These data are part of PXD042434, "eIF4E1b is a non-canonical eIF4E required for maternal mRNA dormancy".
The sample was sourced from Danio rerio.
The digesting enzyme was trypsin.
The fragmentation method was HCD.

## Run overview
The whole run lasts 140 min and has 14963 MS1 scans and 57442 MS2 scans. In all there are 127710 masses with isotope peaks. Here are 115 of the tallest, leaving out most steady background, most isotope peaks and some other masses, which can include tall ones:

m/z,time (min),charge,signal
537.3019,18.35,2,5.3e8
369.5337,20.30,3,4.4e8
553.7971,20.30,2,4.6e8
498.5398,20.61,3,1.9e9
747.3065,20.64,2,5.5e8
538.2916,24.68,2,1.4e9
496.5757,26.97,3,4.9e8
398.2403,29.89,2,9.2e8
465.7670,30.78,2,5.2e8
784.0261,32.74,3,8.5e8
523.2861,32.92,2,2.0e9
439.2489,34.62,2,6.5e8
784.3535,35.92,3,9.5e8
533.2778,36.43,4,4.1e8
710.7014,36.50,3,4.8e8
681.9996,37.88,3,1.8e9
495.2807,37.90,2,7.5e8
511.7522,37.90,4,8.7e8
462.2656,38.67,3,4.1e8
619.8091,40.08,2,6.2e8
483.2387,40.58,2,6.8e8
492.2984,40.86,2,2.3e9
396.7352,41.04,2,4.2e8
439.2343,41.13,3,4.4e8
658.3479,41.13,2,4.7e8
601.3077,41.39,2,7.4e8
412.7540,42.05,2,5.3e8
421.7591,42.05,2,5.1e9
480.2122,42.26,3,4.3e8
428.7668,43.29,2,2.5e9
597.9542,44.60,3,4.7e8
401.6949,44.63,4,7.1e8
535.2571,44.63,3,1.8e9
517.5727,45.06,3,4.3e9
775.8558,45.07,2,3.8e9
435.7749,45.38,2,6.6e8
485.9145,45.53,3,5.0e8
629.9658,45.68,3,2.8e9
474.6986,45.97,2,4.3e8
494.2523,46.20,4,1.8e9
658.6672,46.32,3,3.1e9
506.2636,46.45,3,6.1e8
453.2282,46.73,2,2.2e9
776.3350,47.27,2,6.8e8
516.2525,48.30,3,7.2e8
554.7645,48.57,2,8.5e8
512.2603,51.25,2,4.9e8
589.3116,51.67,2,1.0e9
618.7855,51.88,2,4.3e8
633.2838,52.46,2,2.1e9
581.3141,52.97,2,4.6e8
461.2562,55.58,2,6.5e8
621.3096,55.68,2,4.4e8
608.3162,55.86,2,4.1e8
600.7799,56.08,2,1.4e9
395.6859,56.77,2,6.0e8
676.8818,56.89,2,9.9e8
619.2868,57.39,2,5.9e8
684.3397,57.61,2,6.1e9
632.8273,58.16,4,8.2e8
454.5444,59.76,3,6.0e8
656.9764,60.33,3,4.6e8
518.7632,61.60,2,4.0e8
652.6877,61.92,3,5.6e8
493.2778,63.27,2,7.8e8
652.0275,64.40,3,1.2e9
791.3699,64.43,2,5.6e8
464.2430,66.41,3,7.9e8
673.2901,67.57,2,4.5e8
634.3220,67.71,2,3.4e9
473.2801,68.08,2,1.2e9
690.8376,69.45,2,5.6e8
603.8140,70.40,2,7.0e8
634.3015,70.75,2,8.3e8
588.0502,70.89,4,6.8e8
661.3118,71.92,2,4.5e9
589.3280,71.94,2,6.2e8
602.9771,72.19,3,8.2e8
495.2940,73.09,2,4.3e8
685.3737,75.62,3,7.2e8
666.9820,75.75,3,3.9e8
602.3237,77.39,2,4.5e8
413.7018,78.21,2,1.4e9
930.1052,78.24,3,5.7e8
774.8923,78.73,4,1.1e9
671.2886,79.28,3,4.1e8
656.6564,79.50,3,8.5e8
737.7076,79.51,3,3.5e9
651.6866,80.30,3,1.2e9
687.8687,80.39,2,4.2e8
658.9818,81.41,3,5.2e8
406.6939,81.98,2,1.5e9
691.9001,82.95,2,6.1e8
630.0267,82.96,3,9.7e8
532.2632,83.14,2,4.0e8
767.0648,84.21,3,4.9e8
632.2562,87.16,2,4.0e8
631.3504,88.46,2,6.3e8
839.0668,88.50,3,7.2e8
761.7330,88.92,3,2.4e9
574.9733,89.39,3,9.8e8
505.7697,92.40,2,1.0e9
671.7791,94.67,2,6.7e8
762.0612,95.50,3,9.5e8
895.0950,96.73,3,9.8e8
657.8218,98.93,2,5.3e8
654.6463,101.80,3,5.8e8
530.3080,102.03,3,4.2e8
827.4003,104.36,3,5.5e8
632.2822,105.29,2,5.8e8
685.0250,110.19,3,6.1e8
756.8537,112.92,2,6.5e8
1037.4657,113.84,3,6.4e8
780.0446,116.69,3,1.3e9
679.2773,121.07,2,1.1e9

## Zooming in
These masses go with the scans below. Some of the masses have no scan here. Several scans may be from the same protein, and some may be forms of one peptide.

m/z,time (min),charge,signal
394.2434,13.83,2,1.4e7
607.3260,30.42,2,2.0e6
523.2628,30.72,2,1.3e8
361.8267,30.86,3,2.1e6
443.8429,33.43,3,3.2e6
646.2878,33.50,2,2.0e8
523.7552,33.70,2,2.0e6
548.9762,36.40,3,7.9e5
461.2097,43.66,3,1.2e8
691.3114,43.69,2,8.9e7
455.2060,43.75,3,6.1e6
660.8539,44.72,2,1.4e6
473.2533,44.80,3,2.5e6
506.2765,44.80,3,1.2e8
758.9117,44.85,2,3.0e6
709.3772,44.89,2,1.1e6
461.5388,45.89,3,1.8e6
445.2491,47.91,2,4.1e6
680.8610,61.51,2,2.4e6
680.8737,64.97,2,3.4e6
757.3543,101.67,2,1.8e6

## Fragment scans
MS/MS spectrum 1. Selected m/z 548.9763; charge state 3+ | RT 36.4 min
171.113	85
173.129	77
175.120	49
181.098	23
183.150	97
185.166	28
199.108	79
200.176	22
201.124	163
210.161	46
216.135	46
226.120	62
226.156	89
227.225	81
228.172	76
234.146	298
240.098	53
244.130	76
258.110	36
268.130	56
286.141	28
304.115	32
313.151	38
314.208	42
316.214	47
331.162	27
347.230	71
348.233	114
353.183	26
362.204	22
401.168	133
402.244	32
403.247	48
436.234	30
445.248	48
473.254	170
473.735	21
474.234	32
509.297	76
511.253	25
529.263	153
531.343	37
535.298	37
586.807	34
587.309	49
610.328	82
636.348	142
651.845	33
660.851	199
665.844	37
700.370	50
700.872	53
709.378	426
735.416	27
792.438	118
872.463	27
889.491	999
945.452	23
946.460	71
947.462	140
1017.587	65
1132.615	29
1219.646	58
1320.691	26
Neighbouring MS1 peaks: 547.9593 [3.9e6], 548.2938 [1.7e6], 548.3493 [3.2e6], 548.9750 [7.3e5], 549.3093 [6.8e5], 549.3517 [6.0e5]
Matched peaks: y1 at 175.120; y3 at 436.234; y4 at 535.298; y5 at 636.348; y6 at 735.416; y7 at 792.438; y8 at 889.491; y8++ at 445.248; y9 at 1017.587; y9++ at 509.297; y10 at 1132.615; y11 at 1219.646; y11++ at 610.328; y12 at 1320.691; y12++ at 660.851; y13++ at 709.378; y13+++ at 473.254; b2 at 228.172; y8-NH3 at 872.463; y12-H2O++ at 651.845; y13-H2O++ at 700.370; b2-H2O at 210.161; a2 at 200.176; internal PT-CO at 171.113; internal VT-CO at 173.129; internal PT-H2O at 181.098; internal PT at 199.108; internal VT at 201.124; internal DK-CO at 216.135; internal KP at 226.156; internal DK at 244.130; internal PTS-H2O at 268.130; internal PTS at 286.141; internal TSD at 304.115; internal SDK-H2O at 313.151; internal SDK at 331.162; internal PTSD at 401.168; internal PTSDK at 529.263; y13-H2O++ M+1 at 700.872
Likeliest peptide: KVPTSDKPGVTVNFR (very high, 99%)

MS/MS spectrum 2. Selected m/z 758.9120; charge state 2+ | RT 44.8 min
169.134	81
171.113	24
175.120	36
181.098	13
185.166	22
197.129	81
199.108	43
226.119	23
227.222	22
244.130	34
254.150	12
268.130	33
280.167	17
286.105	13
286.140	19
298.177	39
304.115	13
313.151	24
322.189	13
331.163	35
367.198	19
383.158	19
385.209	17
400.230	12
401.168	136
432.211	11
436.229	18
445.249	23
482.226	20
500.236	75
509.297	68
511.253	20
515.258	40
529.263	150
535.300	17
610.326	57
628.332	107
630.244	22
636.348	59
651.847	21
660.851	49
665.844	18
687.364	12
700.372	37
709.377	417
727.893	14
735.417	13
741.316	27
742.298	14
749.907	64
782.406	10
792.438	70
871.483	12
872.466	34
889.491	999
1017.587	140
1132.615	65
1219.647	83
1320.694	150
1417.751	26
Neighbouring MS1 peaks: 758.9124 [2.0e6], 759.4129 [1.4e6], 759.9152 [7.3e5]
Compared with scan 1, the neutral mass is about 128.10 Da lighter. Shared peaks include scan 1's y9, y9++, y10, y11, y11++, y12, y12++ and y13++.
Matched peaks: y1 at 175.120; y2 at 322.189; y3 at 436.229; y4 at 535.300; y5 at 636.348; y6 at 735.417; y7 at 792.438; y8 at 889.491; y8++ at 445.249; y9 at 1017.587; y9++ at 509.297; y10 at 1132.615; y11 at 1219.647; y11++ at 610.326; y12 at 1320.694; y12++ at 660.851; y13 at 1417.751; y13++ at 709.377; b2 at 197.129; b3 at 298.177; b4 at 385.209; b5 at 500.236; b6 at 628.332; b8 at 782.406; y8-H2O at 871.483; y8-NH3 at 872.466; y12-H2O++ at 651.847; y13-H2O++ at 700.372; b3-H2O at 280.167; b4-H2O at 367.198; b5-H2O at 482.226; a2 at 169.134; parent-H2O++ at 749.907; internal PT-CO at 171.113; internal PT-H2O at 181.098; internal PT at 199.108; internal DK at 244.130; internal PGV at 254.150; internal PTS-H2O at 268.130; internal TSD-H2O at 286.105; internal PTS at 286.140; internal TSD at 304.115; internal SDK-H2O at 313.151; internal SDK at 331.163; internal PTSD at 401.168; internal TSDK at 432.211; internal PTSDK at 529.263
Likeliest peptide: VPTSDKPGVTVNFR (very high, 99%)

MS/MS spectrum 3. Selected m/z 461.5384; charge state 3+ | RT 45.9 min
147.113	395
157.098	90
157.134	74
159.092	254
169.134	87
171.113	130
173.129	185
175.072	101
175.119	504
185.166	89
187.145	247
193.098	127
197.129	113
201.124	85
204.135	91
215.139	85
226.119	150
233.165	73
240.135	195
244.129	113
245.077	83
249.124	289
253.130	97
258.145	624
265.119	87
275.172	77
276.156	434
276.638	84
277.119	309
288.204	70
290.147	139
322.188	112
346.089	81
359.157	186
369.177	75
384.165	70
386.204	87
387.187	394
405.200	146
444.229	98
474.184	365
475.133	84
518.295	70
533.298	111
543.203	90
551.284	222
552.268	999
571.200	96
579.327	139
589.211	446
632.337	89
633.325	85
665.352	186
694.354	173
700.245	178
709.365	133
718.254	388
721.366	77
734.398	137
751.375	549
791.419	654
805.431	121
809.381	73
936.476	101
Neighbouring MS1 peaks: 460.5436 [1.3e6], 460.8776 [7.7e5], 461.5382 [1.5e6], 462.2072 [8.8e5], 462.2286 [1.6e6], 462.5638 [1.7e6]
Matched peaks: y1 at 147.113; y2 at 276.156; y3 at 405.200; y4 at 552.268; y4++ at 276.638; y5 at 665.352; b2 at 244.129; b3 at 359.157; b4 at 474.184; b5 at 589.211; b6 at 718.254; y2-H2O at 258.145; y3-H2O at 387.187; b2-H2O at 226.119; b5-H2O at 571.200; b6-H2O at 700.245; internal DDD at 346.089; internal DDDE at 475.133
Likeliest peptide: DKDDDEIFEQ(+0.98)K (very high, 98%)

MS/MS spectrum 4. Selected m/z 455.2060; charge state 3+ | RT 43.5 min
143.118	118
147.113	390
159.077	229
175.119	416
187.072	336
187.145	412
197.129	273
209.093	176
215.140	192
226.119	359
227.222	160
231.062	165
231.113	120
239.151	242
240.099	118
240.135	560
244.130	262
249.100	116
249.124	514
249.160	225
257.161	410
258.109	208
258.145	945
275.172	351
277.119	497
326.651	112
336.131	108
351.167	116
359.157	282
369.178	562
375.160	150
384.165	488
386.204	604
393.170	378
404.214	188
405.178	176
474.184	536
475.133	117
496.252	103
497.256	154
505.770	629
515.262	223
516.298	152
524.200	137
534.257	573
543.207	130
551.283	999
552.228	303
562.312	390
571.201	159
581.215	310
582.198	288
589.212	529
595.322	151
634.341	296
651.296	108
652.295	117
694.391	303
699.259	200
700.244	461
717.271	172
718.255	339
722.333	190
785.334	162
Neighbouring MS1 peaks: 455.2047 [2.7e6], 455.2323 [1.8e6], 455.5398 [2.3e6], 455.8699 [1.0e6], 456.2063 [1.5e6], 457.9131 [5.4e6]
Compared with scan 3, the neutral mass is about 19.00 Da lighter. The peaks in common include that scan's b2, b3, b4, b5 and y1.
Matched peaks: y1 at 147.113; y2 at 275.172; y3 at 404.214; y4 at 551.283; b2 at 244.130; b3 at 359.157; b4 at 474.184; b5 at 589.212; b6 at 700.244; y2-H2O at 257.161; y2-NH3 at 258.145; y3-H2O at 386.204; y4-NH3 at 534.257; y9-NH3++ at 552.228; b2-H2O at 226.119; b5-H2O at 571.201; internal FEQ at 405.178
Likeliest peptide: DKDDDE(-18.01)IFEQK (moderate, 75%); else DKDDD(-18.01)EIFEQK (very low, 5%)

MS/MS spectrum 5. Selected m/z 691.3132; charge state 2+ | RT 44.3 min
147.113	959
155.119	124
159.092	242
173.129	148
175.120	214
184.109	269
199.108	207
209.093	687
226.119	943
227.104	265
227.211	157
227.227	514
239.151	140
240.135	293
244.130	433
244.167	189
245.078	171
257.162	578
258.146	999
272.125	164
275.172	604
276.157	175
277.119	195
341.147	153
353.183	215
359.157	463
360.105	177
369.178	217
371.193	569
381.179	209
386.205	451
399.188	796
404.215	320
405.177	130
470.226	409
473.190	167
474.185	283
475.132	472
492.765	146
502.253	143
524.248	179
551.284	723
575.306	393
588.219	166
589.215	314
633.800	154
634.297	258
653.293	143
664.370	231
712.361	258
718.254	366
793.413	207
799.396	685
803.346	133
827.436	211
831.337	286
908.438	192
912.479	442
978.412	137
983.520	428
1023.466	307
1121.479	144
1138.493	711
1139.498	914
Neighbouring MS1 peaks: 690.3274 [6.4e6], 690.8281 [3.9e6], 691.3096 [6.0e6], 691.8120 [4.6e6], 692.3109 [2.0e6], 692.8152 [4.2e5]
Against scan 3, this peptide measures about 0.98 Da lighter. The peaks in common include scan 3's b2, b3, b4, b5, b6 and y1. Moved by the same mass: that scan's y2 to 275.172, y3 to 404.215, y4 to 551.284, y5 to 664.370.
Matched peaks: y1 at 147.113; y2 at 275.172; y3 at 404.215; y4 at 551.284; y5 at 664.370; y6 at 793.413; y7 at 908.438; y8 at 1023.466; y9 at 1138.493; y10++ at 633.800; b2 at 244.130; b3 at 359.157; b4 at 474.185; b5 at 589.215; b6 at 718.254; b7 at 831.337; b8 at 978.412; y2-H2O at 257.162; y2-NH3 at 258.146; y3-H2O at 386.205; b2-H2O at 226.119; b2-NH3 at 227.104; b3-H2O at 341.147; a7 at 803.346; internal DE at 245.078; internal FE at 277.119; internal DDE at 360.105; internal FEQ at 405.177; internal DDEI at 473.190; internal DDDE at 475.132; y9 M+1 at 1139.498
Likeliest peptide: DKDDDEIFEQK (very high, 99%)

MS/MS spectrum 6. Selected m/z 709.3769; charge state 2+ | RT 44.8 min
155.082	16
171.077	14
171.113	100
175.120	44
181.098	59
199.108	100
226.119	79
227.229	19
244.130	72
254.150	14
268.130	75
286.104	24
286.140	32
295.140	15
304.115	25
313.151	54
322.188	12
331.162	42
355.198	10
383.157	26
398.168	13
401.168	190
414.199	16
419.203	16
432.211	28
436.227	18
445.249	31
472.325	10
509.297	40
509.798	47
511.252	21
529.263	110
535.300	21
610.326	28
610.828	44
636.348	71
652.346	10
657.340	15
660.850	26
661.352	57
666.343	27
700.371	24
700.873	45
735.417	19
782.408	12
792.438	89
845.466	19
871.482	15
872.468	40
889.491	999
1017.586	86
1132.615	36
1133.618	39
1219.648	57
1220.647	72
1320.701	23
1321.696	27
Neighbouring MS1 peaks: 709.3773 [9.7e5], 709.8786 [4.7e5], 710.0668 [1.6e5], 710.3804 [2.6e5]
Compared with scan 2, this peptide measures about 99.07 Da lighter. The two peak together, so the shorter may have broken off the longer in the ion source. The peaks in common include scan 2's y8++, y9, y9++, y10, y11, y11++, y12 and y12++. Moved by the same mass: that scan's b3 to 199.108 (b2 here), b4 to 286.140 (b3 here), b5 to 401.168 (b4 here), b6 to 529.263 (b5 here).
Matched peaks: y1 at 175.120; y2 at 322.188; y3 at 436.227; y4 at 535.300; y5 at 636.348; y6 at 735.417; y7 at 792.438; y8 at 889.491; y8++ at 445.249; y9 at 1017.586; y9++ at 509.297; y10 at 1132.615; y11 at 1219.648; y11++ at 610.326; y12 at 1320.701; y12++ at 660.850; b2 at 199.108; b3 at 286.140; b4 at 401.168; b5 at 529.263; b8 at 782.408; y3-NH3 at 419.203; y8-H2O at 871.482; y8-NH3 at 872.468; b2-H2O at 181.098; b3-H2O at 268.130; b4-H2O at 383.157; b5-H2O at 511.252; a2 at 171.113; parent-H2O++ at 700.371; internal PG at 155.082; internal DK at 244.130; internal PGV at 254.150; internal TSD-H2O at 286.104; internal TSD at 304.115; internal SDK-H2O at 313.151; internal SDK at 331.162; internal PGVT at 355.198; internal TSDK at 432.211; y9++ M+1 at 509.798; y10 M+1 at 1133.618; y11 M+1 at 1220.647; y12 M+1 at 1321.696
Likeliest peptide: PTSDKPGVTVNFR (very high, 99%)

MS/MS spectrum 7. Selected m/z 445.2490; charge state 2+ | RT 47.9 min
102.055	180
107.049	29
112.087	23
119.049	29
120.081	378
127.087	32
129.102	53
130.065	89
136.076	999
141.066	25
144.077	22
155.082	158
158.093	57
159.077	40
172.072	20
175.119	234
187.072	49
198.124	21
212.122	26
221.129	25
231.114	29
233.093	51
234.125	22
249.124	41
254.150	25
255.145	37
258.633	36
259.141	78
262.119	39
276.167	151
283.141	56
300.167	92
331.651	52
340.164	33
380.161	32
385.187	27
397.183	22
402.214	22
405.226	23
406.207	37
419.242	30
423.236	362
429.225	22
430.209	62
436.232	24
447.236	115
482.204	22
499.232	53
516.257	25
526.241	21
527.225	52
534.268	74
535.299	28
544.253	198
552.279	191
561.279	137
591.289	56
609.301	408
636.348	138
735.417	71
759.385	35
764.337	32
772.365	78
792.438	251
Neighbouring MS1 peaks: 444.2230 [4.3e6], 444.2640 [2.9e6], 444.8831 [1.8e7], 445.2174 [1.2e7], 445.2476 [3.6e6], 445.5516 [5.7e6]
Relative to scan 6, the neutral mass is about 528.26 Da lighter. Shared peaks include that scan's y1, y3, y4, y5, y6 and y7. Shifted by that mass: that scan's b8 to 254.150 (b3 here).
Matched peaks: y1 at 175.119; y3 at 436.232; y4 at 535.299; y5 at 636.348; y6 at 735.417; y7 at 792.438; b2 at 155.082; b3 at 254.150; y1-NH3 at 158.093; a2 at 127.087; imm(R-NH3) at 112.087; imm(F) at 120.081
Likeliest peptide: PGVTVNFR (very high, 99%)

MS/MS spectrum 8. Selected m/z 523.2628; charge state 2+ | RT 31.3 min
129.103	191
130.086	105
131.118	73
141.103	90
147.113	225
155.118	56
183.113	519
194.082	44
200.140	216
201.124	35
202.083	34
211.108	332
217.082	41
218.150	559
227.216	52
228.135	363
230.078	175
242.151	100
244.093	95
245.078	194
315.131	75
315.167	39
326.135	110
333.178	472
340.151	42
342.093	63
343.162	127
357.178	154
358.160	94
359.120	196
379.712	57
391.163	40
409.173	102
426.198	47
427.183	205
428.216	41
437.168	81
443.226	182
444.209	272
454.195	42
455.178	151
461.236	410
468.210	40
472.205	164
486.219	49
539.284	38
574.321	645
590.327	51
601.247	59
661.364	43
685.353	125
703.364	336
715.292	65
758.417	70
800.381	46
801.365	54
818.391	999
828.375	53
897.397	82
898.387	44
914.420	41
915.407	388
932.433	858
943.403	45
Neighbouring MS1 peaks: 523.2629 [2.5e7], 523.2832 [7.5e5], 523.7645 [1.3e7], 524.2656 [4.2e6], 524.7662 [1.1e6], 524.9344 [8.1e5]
Matched peaks: y1 at 147.113; y2 at 218.150; y3 at 333.178; y4 at 461.236; y5 at 574.321; y6 at 703.364; y7 at 818.391; y8 at 932.433; b2 at 228.135; b3 at 343.162; b4 at 472.205; b7 at 828.375; y1-H2O at 129.103; y1-NH3 at 130.086; y2-NH3 at 201.124; y4-H2O at 443.226; y4-NH3 at 444.209; y6-H2O at 685.353; y7-H2O at 800.381; y7-NH3 at 801.365; y8-H2O at 914.420; y8-NH3 at 915.407; b2-NH3 at 211.108; b3-NH3 at 326.135; b4-H2O at 454.195; b4-NH3 at 455.178; a2 at 200.140; a3 at 315.167; internal ND-CO at 202.083; internal DE-CO at 217.082; internal ND at 230.078; internal LQ at 242.151; internal QD at 244.093; internal DE at 245.078; internal QDA at 315.131; internal DEL-H2O at 340.151; internal LQD at 357.178; internal DEL at 358.160; internal NDE at 359.120; internal LQDA at 428.216; internal DELQ at 486.219
Likeliest peptide: LNDELQDAK (very high, 99%)

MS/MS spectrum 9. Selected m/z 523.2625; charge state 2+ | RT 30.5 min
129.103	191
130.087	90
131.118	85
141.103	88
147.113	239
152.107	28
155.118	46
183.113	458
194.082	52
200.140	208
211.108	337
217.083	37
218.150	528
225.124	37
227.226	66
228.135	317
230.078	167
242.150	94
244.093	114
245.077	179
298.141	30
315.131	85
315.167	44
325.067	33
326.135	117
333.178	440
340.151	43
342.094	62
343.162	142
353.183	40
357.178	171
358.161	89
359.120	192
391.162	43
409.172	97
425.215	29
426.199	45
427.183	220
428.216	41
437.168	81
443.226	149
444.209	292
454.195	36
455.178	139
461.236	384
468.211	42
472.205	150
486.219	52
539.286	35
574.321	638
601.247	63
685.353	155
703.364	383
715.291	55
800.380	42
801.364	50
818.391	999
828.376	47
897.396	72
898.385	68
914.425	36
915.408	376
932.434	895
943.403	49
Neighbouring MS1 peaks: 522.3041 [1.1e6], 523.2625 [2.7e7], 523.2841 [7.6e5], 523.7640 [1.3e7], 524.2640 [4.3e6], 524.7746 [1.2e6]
The same precursor as scan 8. Recurring here: scan 8's y1, y2, y3, y4, y5, y6, y7 and y8.
Matched peaks: y1 at 147.113; y2 at 218.150; y3 at 333.178; y4 at 461.236; y5 at 574.321; y6 at 703.364; y7 at 818.391; y8 at 932.434; b2 at 228.135; b3 at 343.162; b4 at 472.205; b7 at 828.376; y1-H2O at 129.103; y1-NH3 at 130.087; y4-H2O at 443.226; y4-NH3 at 444.209; y6-H2O at 685.353; y7-H2O at 800.380; y7-NH3 at 801.364; y8-H2O at 914.425; y8-NH3 at 915.408; b2-NH3 at 211.108; b3-NH3 at 326.135; b4-H2O at 454.195; b4-NH3 at 455.178; a2 at 200.140; a3 at 315.167; internal DE-CO at 217.083; internal ND at 230.078; internal LQ at 242.150; internal QD at 244.093; internal DE at 245.077; internal QDA at 315.131; internal DEL-H2O at 340.151; internal LQD at 357.178; internal DEL at 358.161; internal NDE at 359.120; internal LQDA at 428.216; internal DELQ at 486.219
Likeliest peptide: LNDELQDAK (very high, 99%)

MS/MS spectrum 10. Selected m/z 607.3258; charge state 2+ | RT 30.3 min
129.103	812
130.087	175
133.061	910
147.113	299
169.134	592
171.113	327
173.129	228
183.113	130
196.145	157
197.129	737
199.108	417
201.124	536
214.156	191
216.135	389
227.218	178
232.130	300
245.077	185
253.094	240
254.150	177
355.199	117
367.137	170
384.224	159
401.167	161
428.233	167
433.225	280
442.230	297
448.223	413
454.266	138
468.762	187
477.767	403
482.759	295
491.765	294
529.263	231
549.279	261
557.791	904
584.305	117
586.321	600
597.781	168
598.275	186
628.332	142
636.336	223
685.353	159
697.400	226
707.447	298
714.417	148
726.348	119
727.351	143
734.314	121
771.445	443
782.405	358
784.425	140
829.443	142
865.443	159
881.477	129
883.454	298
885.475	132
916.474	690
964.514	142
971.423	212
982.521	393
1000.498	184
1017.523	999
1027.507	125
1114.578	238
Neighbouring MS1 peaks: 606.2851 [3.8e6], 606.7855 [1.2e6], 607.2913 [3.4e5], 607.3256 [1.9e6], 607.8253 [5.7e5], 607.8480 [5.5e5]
Against scan 2, this peptide measures about 303.17 Da lighter. Recurring here: scan 2's b2, b6 and b8. Shifted by that mass: that scan's y3 to 133.061 (y1 here), y4 to 232.130 (y2 here), y8 to 586.321 (y6 here), y9 to 714.417 (y7 here), y10 to 829.443 (y8 here).
Matched peaks: y1 at 133.061; y2 at 232.130; y6 at 586.321; y7 at 714.417; y8 at 829.443; y9 at 916.474; y10 at 1017.523; y11 at 1114.578; y11++ at 557.791; b2 at 197.129; b6 at 628.332; b8 at 782.405; b9 at 881.477; b10 at 982.521; b10++ at 491.765; y10-NH3 at 1000.498; y11-NH3++ at 549.279; b10-H2O at 964.514; b10-H2O++ at 482.759; a2 at 169.134; internal PT-CO at 171.113; internal VT-CO at 173.129; internal VT-H2O at 183.113; internal PT at 199.108; internal VT at 201.124; internal PGV at 254.150; internal PGVT at 355.199; internal PTSD at 401.167; internal PGVTV at 454.266; internal PTSDK at 529.263
Likeliest peptide: VPTSDKPGVTVN (very high, 99%)

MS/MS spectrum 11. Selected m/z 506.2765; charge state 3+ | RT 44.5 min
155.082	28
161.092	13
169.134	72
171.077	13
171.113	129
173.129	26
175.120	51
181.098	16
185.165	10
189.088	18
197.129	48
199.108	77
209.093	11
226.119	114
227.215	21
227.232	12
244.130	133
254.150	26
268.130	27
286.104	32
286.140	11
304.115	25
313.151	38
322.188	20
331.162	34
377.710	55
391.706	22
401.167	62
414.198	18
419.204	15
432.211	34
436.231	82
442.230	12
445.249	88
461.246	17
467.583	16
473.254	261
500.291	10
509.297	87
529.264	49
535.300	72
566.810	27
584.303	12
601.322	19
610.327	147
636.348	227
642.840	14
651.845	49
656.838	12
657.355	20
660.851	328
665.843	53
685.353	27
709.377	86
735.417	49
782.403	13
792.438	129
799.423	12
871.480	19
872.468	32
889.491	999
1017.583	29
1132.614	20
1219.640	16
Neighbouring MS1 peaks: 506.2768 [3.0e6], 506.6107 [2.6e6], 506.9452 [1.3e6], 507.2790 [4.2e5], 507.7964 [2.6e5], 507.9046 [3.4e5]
The same neutral mass as scan 2, at another charge and at about the same time. Recurring here: that scan's y8++, y9, y9++, y10, y11, y11++, y12++ and y13++.
Matched peaks: y1 at 175.120; y2 at 322.188; y3 at 436.231; y4 at 535.300; y5 at 636.348; y6 at 735.417; y7 at 792.438; y8 at 889.491; y8++ at 445.249; y9 at 1017.583; y9++ at 509.297; y10 at 1132.614; y10++ at 566.810; y11 at 1219.640; y11++ at 610.327; y12++ at 660.851; y13++ at 709.377; y13+++ at 473.254; b2 at 197.129; b8 at 782.403; b8++ at 391.706; y3-NH3 at 419.204; y8-H2O at 871.480; y8-NH3 at 872.468; y9-H2O++ at 500.291; y11-H2O++ at 601.322; y12-H2O++ at 651.845; a2 at 169.134; internal PG at 155.082; internal TS-CO at 161.092; internal TS-H2O at 171.077; internal PT-CO at 171.113; internal PT-H2O at 181.098; internal TS at 189.088; internal PT at 199.108; internal DK at 244.130; internal PGV at 254.150; internal PTS-H2O at 268.130; internal TSD-H2O at 286.104; internal PTS at 286.140; internal TSD at 304.115; internal SDK-H2O at 313.151; internal SDK at 331.162; internal PTSD at 401.167; internal TSDK at 432.211; internal PTSDK at 529.264
Likeliest peptide: VPTSDKPGVTVNFR (very high, 99%)

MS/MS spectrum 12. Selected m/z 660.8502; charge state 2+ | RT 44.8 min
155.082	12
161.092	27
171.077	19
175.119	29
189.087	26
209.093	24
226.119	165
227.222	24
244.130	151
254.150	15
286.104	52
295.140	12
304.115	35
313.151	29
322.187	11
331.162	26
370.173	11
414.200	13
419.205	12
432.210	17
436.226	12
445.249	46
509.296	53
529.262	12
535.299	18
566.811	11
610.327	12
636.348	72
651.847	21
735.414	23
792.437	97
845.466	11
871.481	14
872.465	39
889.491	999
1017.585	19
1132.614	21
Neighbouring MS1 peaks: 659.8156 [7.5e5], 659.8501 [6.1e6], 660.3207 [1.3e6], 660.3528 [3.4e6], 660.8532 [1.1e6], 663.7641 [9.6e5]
Against scan 6, the neutral mass is about 97.05 Da lighter. Shared peaks include scan 6's y6, y7, y8, y8++, y9, y9++, y10 and y11++. Moved by the same mass: that scan's b3 to 189.087 (b2 here), b4 to 304.115 (b3 here), b5 to 432.210 (b4 here).
Matched peaks: y1 at 175.119; y2 at 322.187; y3 at 436.226; y4 at 535.299; y5 at 636.348; y6 at 735.414; y7 at 792.437; y8 at 889.491; y8++ at 445.249; y9 at 1017.585; y9++ at 509.296; y10 at 1132.614; y10++ at 566.811; y11++ at 610.327; b2 at 189.087; b3 at 304.115; b4 at 432.210; b5 at 529.262; y3-NH3 at 419.205; y8-H2O at 871.481; y8-NH3 at 872.465; b2-H2O at 171.077; b3-H2O at 286.104; b4-H2O at 414.200; a2 at 161.092; parent-H2O++ at 651.847; internal PG at 155.082; internal DK at 244.130; internal PGV at 254.150; internal SDK-H2O at 313.151; internal SDK at 331.162
Likeliest peptide: TSDKPGVTVNFR (very high, 99%)

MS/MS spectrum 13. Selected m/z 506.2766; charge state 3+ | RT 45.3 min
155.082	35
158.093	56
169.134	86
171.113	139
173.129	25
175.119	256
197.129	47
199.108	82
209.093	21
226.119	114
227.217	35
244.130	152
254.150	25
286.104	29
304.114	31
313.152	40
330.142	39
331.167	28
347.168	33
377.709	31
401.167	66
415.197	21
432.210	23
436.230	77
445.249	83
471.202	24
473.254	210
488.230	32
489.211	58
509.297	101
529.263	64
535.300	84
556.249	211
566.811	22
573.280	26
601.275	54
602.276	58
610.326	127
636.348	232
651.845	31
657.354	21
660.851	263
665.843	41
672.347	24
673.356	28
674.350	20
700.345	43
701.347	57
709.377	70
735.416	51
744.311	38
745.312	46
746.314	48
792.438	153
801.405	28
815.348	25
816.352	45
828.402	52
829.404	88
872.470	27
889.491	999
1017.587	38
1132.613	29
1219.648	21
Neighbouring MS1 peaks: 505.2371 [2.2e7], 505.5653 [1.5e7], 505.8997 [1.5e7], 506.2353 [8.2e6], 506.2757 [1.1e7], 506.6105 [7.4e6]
Same precursor as scan 11. Recurring here: that scan's y9++, y10, y10++, y11, y11++, y12++, y13++ and y13+++.
Matched peaks: y1 at 175.119; y3 at 436.230; y4 at 535.300; y5 at 636.348; y6 at 735.416; y7 at 792.438; y8 at 889.491; y8++ at 445.249; y9 at 1017.587; y9++ at 509.297; y10 at 1132.613; y10++ at 566.811; y11 at 1219.648; y11++ at 610.326; y12++ at 660.851; y13++ at 709.377; y13+++ at 473.254; b2 at 197.129; y1-NH3 at 158.093; y8-NH3 at 872.470; y12-H2O++ at 651.845; a2 at 169.134; internal PG at 155.082; internal PT-CO at 171.113; internal PT at 199.108; internal DK at 244.130; internal PGV at 254.150; internal TSD-H2O at 286.104; internal TSD at 304.114; internal PTSD at 401.167; internal TSDK at 432.210; internal PTSDK at 529.263
Likeliest peptide: VPTSDKPGVTVNFR (very high, 99%)

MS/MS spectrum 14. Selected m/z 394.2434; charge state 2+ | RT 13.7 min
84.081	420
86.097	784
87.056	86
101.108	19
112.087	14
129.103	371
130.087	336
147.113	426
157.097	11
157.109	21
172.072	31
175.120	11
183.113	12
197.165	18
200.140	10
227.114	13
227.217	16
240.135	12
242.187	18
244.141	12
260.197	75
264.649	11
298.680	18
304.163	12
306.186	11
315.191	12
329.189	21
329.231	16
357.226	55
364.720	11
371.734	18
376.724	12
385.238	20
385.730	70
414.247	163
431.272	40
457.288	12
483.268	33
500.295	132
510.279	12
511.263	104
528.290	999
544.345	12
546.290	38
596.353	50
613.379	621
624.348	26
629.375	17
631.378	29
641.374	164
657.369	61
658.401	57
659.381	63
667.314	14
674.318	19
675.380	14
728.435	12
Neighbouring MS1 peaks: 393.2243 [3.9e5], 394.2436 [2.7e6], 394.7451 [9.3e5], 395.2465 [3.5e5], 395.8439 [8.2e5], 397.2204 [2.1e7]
Matched peaks: y1 at 147.113; y2 at 260.197; y5 at 544.345; y6 at 631.378; b2 at 244.141; b3 at 357.226; b4 at 414.247; b5 at 528.290; b5++ at 264.649; b6 at 641.374; y1-H2O at 129.103; y1-NH3 at 130.087; y2-H2O at 242.187; b2-NH3 at 227.114; b5-H2O at 510.279; b5-NH3 at 511.263; b6-NH3 at 624.348; a3 at 329.231; a5 at 500.295; a6 at 613.379; parent-H2O++ at 385.238; parent-NH3++ at 385.730; internal GN at 172.072; imm(K-NH3) at 84.081; imm(L/I) at 86.097; imm(N) at 87.056; imm(K) at 101.108; imm(R-NH3) at 112.087
Likeliest peptide: RSIGNIK (low, 50%); else RSLGNIK (low, 50%)

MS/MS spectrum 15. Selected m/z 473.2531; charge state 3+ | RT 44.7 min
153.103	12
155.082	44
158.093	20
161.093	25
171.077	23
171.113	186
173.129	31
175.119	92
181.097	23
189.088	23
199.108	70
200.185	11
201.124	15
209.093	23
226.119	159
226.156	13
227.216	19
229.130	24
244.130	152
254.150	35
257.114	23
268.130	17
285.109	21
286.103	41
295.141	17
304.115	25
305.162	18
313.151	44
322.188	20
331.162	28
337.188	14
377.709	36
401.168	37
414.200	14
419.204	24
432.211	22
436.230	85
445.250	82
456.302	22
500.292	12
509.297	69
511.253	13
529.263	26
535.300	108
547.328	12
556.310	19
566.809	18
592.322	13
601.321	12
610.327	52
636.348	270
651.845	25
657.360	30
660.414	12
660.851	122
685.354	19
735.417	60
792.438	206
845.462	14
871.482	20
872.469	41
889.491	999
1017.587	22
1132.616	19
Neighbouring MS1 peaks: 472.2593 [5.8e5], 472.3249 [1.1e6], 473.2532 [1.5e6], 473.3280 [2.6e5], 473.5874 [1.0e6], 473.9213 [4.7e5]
The same neutral mass as scan 6, at another charge and at about the same time. Recurring here: scan 6's y7, y8, y8++, y9, y9++, y10, y11++ and y12++.
Matched peaks: y1 at 175.119; y2 at 322.188; y3 at 436.230; y4 at 535.300; y5 at 636.348; y6 at 735.417; y7 at 792.438; y8 at 889.491; y8++ at 445.250; y9 at 1017.587; y9++ at 509.297; y10 at 1132.616; y10++ at 566.809; y11++ at 610.327; y12++ at 660.851; b2 at 199.108; b4 at 401.168; b5 at 529.263; y1-NH3 at 158.093; y2-NH3 at 305.162; y3-NH3 at 419.204; y8-H2O at 871.482; y8-NH3 at 872.469; y9-H2O++ at 500.292; y11-H2O++ at 601.321; y12-H2O++ at 651.845; b2-H2O at 181.097; b3-H2O at 268.130; b5-H2O at 511.253; a2 at 171.113; internal PG at 155.082; internal TS-CO at 161.093; internal TS-H2O at 171.077; internal VT-CO at 173.129; internal TS at 189.088; internal VT at 201.124; internal KP at 226.156; internal DK at 244.130; internal PGV at 254.150; internal TSD-H2O at 286.103; internal TSD at 304.115; internal SDK-H2O at 313.151; internal SDK at 331.162; internal TSDK at 432.211
Likeliest peptide: PTSDKPGVTVNFR (very high, 99%)

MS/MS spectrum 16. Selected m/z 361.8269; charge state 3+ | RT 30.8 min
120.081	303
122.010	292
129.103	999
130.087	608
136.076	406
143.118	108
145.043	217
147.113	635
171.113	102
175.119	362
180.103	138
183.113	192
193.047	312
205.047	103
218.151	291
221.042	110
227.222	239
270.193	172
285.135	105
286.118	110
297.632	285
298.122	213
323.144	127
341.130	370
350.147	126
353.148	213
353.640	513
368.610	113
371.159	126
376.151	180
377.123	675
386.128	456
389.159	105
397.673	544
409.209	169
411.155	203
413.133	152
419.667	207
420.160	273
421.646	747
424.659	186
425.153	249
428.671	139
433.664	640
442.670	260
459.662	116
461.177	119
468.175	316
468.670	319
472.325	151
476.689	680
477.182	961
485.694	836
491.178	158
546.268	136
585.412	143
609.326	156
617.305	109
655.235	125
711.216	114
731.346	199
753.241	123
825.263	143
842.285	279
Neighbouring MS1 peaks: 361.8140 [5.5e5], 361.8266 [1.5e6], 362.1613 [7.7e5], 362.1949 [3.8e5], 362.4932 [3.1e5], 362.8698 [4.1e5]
Matched peaks: y1 at 147.113; y2 at 218.151; y6++ at 371.159; y7++ at 428.671; y7+++ at 286.118; y8++ at 485.694; y1-H2O at 129.103; y1-NH3 at 130.087; y7-H2O++ at 419.667; y7-NH3++ at 420.160; y8-H2O++ at 476.689; y8-NH3++ at 477.182
Likeliest peptide: LNDELQDAK + a calcium ion in place of two protons (+37.947 Da) (site open) (high, 90%)

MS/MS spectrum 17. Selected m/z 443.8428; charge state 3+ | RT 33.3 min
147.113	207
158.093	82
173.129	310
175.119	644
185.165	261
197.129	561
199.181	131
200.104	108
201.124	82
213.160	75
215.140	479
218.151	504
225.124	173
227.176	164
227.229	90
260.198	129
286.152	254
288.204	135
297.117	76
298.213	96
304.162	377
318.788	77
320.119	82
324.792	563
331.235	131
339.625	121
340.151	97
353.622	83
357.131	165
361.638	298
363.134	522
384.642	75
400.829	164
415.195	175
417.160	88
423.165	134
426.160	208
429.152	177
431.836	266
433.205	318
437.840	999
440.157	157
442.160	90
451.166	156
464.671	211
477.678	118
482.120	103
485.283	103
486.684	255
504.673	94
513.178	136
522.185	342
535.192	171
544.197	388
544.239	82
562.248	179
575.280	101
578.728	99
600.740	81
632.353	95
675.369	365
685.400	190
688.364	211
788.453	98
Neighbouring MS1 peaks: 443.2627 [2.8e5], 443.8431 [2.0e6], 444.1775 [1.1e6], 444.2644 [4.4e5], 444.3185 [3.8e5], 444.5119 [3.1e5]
Matched peaks: y1 at 175.119; y2 at 304.162; y3 at 433.205; y4 at 562.248; y7++ at 451.166; y8++ at 486.684; y8+++ at 324.792; y9++ at 544.197; y9+++ at 363.134; y10++ at 600.740; y10+++ at 400.829; y1-NH3 at 158.093; y2-H2O at 286.152; y3-H2O at 415.195; y4-H2O at 544.239; y7-H2O++ at 442.160; y8-H2O++ at 477.678; y9-H2O++ at 535.192; b2-H2O at 225.124; b3-H2O at 340.151; a2 at 215.140; parent-H2O+++ at 437.840
Likeliest peptide: ELDAATEEEER with a calcium ion in place of two protons (+37.947 Da) (unlocalised) (high, 90%)

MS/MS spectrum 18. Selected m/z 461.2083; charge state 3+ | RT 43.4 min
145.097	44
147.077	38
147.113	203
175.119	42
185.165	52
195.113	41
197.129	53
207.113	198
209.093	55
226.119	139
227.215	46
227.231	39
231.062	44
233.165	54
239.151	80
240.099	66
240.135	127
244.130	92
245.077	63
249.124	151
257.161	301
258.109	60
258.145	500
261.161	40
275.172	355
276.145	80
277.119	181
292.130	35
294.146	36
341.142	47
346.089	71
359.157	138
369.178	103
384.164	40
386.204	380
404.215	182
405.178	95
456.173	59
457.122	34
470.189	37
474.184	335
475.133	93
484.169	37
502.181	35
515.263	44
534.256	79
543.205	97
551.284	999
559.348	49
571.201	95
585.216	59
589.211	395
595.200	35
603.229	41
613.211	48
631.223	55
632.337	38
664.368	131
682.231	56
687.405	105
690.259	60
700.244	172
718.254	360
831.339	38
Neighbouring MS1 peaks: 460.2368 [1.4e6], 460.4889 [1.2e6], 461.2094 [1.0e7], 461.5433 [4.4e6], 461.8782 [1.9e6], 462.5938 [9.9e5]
The same neutral mass as scan 5, at another charge. Recurring here: that scan's b5, b6, b7, y1, y2, y3, y4 and y5.
Matched peaks: y1 at 147.113; y2 at 275.172; y3 at 404.215; y4 at 551.284; y4++ at 276.145; y5 at 664.368; b2 at 244.130; b3 at 359.157; b4 at 474.184; b5 at 589.211; b6 at 718.254; b7 at 831.339; y2-H2O at 257.161; y2-NH3 at 258.145; y3-H2O at 386.204; y4-NH3 at 534.256; b2-H2O at 226.119; b3-H2O at 341.142; b4-H2O at 456.173; b5-H2O at 571.201; b6-H2O at 700.244; a6 at 690.259; internal DD at 231.062; internal IF-CO at 233.165; internal EQ-H2O at 240.099; internal DE at 245.077; internal FE-CO at 249.124; internal EQ at 258.109; internal IF at 261.161; internal FE at 277.119; internal DDD at 346.089; internal FEQ at 405.178; internal DDDE at 475.133
Likeliest peptide: DKDDDEIFEQK (very high, 99%)

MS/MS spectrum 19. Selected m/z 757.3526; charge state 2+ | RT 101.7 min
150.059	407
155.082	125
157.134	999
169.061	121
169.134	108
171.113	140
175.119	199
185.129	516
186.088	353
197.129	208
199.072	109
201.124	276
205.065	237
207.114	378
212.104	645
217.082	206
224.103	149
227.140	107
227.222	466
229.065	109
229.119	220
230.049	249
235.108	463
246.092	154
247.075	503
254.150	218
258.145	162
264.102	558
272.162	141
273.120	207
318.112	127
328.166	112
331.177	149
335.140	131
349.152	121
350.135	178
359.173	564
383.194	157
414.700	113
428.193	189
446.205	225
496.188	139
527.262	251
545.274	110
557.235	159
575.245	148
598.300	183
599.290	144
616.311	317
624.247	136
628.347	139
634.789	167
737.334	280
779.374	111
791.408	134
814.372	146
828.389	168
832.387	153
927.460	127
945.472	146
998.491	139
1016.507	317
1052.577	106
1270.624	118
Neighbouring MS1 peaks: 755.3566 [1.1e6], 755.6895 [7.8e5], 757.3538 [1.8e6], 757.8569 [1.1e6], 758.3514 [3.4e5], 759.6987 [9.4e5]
Matched peaks: y1 at 150.059; y2 at 264.102; y3 at 335.140; b2 at 185.129; b3 at 272.162; b9 at 945.472; b10 at 1016.507; y2-H2O at 246.092; y2-NH3 at 247.075; y3-NH3 at 318.112; y7-H2O at 737.334; b3-H2O at 254.150; b4-H2O at 383.194; b8-H2O at 828.389; b9-H2O at 927.460; b10-H2O at 998.491; a2 at 157.134; internal SVA at 258.145; internal NFS at 349.152; internal PNF at 359.173; internal PNFS at 446.205; internal PNFSV at 545.274; internal PNFSVA at 616.311
Likeliest peptide: AISEPNFSVAYANM (very high, 99%)

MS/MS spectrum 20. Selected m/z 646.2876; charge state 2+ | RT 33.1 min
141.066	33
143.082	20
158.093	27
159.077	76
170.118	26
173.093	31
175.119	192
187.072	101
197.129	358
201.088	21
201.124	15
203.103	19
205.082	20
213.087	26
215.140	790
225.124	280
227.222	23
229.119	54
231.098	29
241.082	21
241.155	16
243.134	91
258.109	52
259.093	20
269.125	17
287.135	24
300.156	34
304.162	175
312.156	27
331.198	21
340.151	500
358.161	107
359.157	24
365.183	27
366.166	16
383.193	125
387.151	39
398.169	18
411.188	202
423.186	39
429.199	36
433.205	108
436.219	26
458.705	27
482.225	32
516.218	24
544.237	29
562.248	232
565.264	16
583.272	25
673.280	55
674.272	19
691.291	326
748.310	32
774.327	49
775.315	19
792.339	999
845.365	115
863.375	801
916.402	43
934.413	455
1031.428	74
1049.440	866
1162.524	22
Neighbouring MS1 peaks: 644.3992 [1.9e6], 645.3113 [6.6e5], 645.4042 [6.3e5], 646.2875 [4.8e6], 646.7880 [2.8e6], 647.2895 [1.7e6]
Against scan 17, this peptide measures about 37.95 Da lighter. Recurring here: scan 17's y1, y2, y3 and y4.
Matched peaks: y1 at 175.119; y2 at 304.162; y3 at 433.205; y4 at 562.248; y5 at 691.291; y6 at 792.339; y7 at 863.375; y8 at 934.413; y9 at 1049.440; y10 at 1162.524; b2 at 243.134; b3 at 358.161; b4 at 429.199; y1-NH3 at 158.093; y2-NH3 at 287.135; y4-H2O at 544.237; y5-H2O at 673.280; y6-H2O at 774.327; y6-NH3 at 775.315; y7-H2O at 845.365; y7-H2O++ at 423.186; y8-H2O at 916.402; y8-H2O++ at 458.705; y9-H2O at 1031.428; y9-H2O++ at 516.218; b2-H2O at 225.124; b3-H2O at 340.151; b4-H2O at 411.188; b5-H2O at 482.225; b6-H2O at 583.272; a2 at 215.140; internal AA at 143.082; internal DA-CO at 159.077; internal AT at 173.093; internal DA at 187.072; internal LD-CO at 201.124; internal TE-CO at 203.103; internal TE-H2O at 213.087; internal LD at 229.119; internal TE at 231.098; internal EE-H2O at 241.082; internal DAA at 258.109; internal EE at 259.093; internal LDA at 300.156; internal DAAT at 359.157
Likeliest peptide: ELDAATEEEER (very high, 99%)

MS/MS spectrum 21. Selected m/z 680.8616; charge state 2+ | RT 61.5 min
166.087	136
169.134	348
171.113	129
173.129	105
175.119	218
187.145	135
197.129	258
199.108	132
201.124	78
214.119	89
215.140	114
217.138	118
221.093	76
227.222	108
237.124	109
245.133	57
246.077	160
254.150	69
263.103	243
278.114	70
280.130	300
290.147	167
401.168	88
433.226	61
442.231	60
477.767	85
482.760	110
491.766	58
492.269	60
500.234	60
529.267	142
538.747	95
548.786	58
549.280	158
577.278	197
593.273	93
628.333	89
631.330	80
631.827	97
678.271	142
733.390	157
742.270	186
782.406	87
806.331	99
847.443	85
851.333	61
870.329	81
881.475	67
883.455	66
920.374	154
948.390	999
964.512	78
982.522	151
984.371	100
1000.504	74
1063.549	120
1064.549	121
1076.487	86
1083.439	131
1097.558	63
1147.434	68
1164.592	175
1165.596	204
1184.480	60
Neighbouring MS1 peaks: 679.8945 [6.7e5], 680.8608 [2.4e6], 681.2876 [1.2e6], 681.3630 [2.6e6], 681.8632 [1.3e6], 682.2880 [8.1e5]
Relative to scan 10, this peptide measures about 147.07 Da heavier. The peaks in common include scan 10's b2, b6, b8, b9, b10 and b10++. Shifted by that mass, divided by the ion's charge: that scan's y1 to 280.130 (y2 here), y6 to 733.390 (y7 here), y9 to 1063.549 (y10 here), y10 to 1164.592 (y11 here), y11++ to 631.330 (y12++ here).
Matched peaks: y1 at 166.087; y2 at 280.130; y7 at 733.390; y10 at 1063.549; y11 at 1164.592; y12++ at 631.330; b2 at 197.129; b5 at 500.234; b6 at 628.333; b8 at 782.406; b9 at 881.475; b10 at 982.522; b10++ at 491.766; y2-NH3 at 263.103; b10-H2O at 964.512; b10-H2O++ at 482.760; a2 at 169.134; internal PGV at 254.150; internal PTSD at 401.168; internal PTSDK at 529.267; b10++ M+1 at 492.269; y12++ M+1 at 631.827; y10 M+1 at 1064.549; y11 M+1 at 1165.596
Likeliest peptide: VPTSDKPGVTVNF (very high, 99%)

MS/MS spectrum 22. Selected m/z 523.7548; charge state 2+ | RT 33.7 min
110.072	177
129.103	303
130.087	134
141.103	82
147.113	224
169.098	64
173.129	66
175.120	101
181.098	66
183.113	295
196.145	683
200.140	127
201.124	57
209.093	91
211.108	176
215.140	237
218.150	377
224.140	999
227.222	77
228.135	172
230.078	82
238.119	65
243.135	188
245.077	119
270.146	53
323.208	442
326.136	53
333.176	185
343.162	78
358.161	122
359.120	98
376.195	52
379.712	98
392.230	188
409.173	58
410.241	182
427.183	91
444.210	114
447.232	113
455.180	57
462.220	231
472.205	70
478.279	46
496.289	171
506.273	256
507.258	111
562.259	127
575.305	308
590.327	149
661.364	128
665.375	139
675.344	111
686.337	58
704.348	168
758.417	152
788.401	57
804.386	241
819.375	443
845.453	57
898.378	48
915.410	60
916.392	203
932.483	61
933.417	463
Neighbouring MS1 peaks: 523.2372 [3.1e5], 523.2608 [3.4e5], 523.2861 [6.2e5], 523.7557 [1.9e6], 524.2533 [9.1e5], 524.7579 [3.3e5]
Against scan 8, the neutral mass is about 0.98 Da heavier. Shared peaks include scan 8's b2, b3, b4, y1, y2 and y3. Moved by the same mass: that scan's y4 to 462.220, y5 to 575.305, y6 to 704.348, y7 to 819.375, y8 to 933.417.
Matched peaks: y1 at 147.113; y2 at 218.150; y3 at 333.176; y4 at 462.220; y5 at 575.305; y6 at 704.348; y7 at 819.375; y8 at 933.417; b2 at 228.135; b3 at 343.162; b4 at 472.205; y1-H2O at 129.103; y1-NH3 at 130.087; y2-NH3 at 201.124; y4-H2O at 444.210; y6-H2O at 686.337; y8-H2O at 915.410; y8-NH3 at 916.392; b2-NH3 at 211.108; b3-NH3 at 326.136; b4-NH3 at 455.180; a2 at 200.140; internal DEL at 358.161; internal NDE at 359.120
Likeliest peptide: LNDELQ(+0.98)DAK (very high, 99%)

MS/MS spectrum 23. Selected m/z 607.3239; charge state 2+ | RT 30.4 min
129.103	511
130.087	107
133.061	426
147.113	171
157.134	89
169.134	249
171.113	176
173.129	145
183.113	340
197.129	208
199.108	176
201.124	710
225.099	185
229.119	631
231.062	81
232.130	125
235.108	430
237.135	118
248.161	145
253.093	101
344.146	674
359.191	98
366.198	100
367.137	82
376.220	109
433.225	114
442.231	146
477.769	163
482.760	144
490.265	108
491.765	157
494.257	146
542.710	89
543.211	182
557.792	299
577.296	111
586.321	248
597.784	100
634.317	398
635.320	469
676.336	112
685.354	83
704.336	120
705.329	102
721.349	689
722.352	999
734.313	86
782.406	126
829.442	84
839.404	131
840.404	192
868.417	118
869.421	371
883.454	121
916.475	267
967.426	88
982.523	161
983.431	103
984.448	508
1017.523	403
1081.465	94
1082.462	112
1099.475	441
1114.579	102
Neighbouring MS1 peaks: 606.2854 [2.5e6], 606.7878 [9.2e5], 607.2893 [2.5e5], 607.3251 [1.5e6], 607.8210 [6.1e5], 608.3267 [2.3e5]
The same precursor as scan 10 and at about the same time. Shared peaks include scan 10's y1, y2, y6, y8, y9, y10, y11 and y11++.
Matched peaks: y1 at 133.061; y2 at 232.130; y6 at 586.321; y8 at 829.442; y9 at 916.475; y10 at 1017.523; y11 at 1114.579; y11++ at 557.792; b2 at 197.129; b8 at 782.406; b10 at 982.523; b10++ at 491.765; b10-H2O++ at 482.760; a2 at 169.134
Likeliest peptide: VPTSDKPGVTVN (high, 95%); else VPTSDKPGTVVN (very low, 5%)

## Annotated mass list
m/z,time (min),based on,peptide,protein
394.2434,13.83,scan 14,RSIGNIK (I or L uncertain),eif4g1a
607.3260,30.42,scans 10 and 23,VPTSDKPGVTVN,eif4g1a
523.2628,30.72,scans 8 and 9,LNDELQDAK,eif4g1a
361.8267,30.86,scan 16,LNDELQDAK + a calcium ion in place of two protons (+37.947 Da) (site open),eif4g1a
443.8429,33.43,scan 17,"ELDAATEEEER plus a calcium ion in place of two protons (+37.947 Da), site not determined",eif4g1a
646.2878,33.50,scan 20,ELDAATEEEER,eif4g1a
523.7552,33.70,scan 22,LNDELQ(+0.98)DAK,eif4g1a
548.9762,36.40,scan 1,KVPTSDKPGVTVNFR,eif4g1a
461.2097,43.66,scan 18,DKDDDEIFEQK,eif4g1a
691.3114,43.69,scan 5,DKDDDEIFEQK,eif4g1a
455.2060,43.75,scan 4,DKDDDE(-18.01)IFEQK (uncertain),"eif4g1a, if the peptide is right"
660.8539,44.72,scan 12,TSDKPGVTVNFR,eif4g1a
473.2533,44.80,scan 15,PTSDKPGVTVNFR,eif4g1a
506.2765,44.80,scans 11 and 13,VPTSDKPGVTVNFR,eif4g1a
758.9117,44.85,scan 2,VPTSDKPGVTVNFR,eif4g1a
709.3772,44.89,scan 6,PTSDKPGVTVNFR,eif4g1a
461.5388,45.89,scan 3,DKDDDEIFEQ(+0.98)K,eif4g1a
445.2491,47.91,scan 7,PGVTVNFR,eif4g1a
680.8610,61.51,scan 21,VPTSDKPGVTVNF,eif4g1a
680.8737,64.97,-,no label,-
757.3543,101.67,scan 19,AISEPNFSVAYANM,eif4g1a

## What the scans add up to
- Scans 1, 2, 3, 5, 6, 7, 8, 9, 10, 11, 12, 13, 14, 15, 16, 17, 18, 19, 20, 21, 22 and 23: 12 peptides of Eukaryotic translation initiation factor 4 gamma 1a isoform X1 (eif4g1a, A0A8M3B020). These scans cover residues 828-841, 849-863, 877-887, 890-900, 903-911 and 917-923 of its 1640 residues. Scan 4 may belong here too.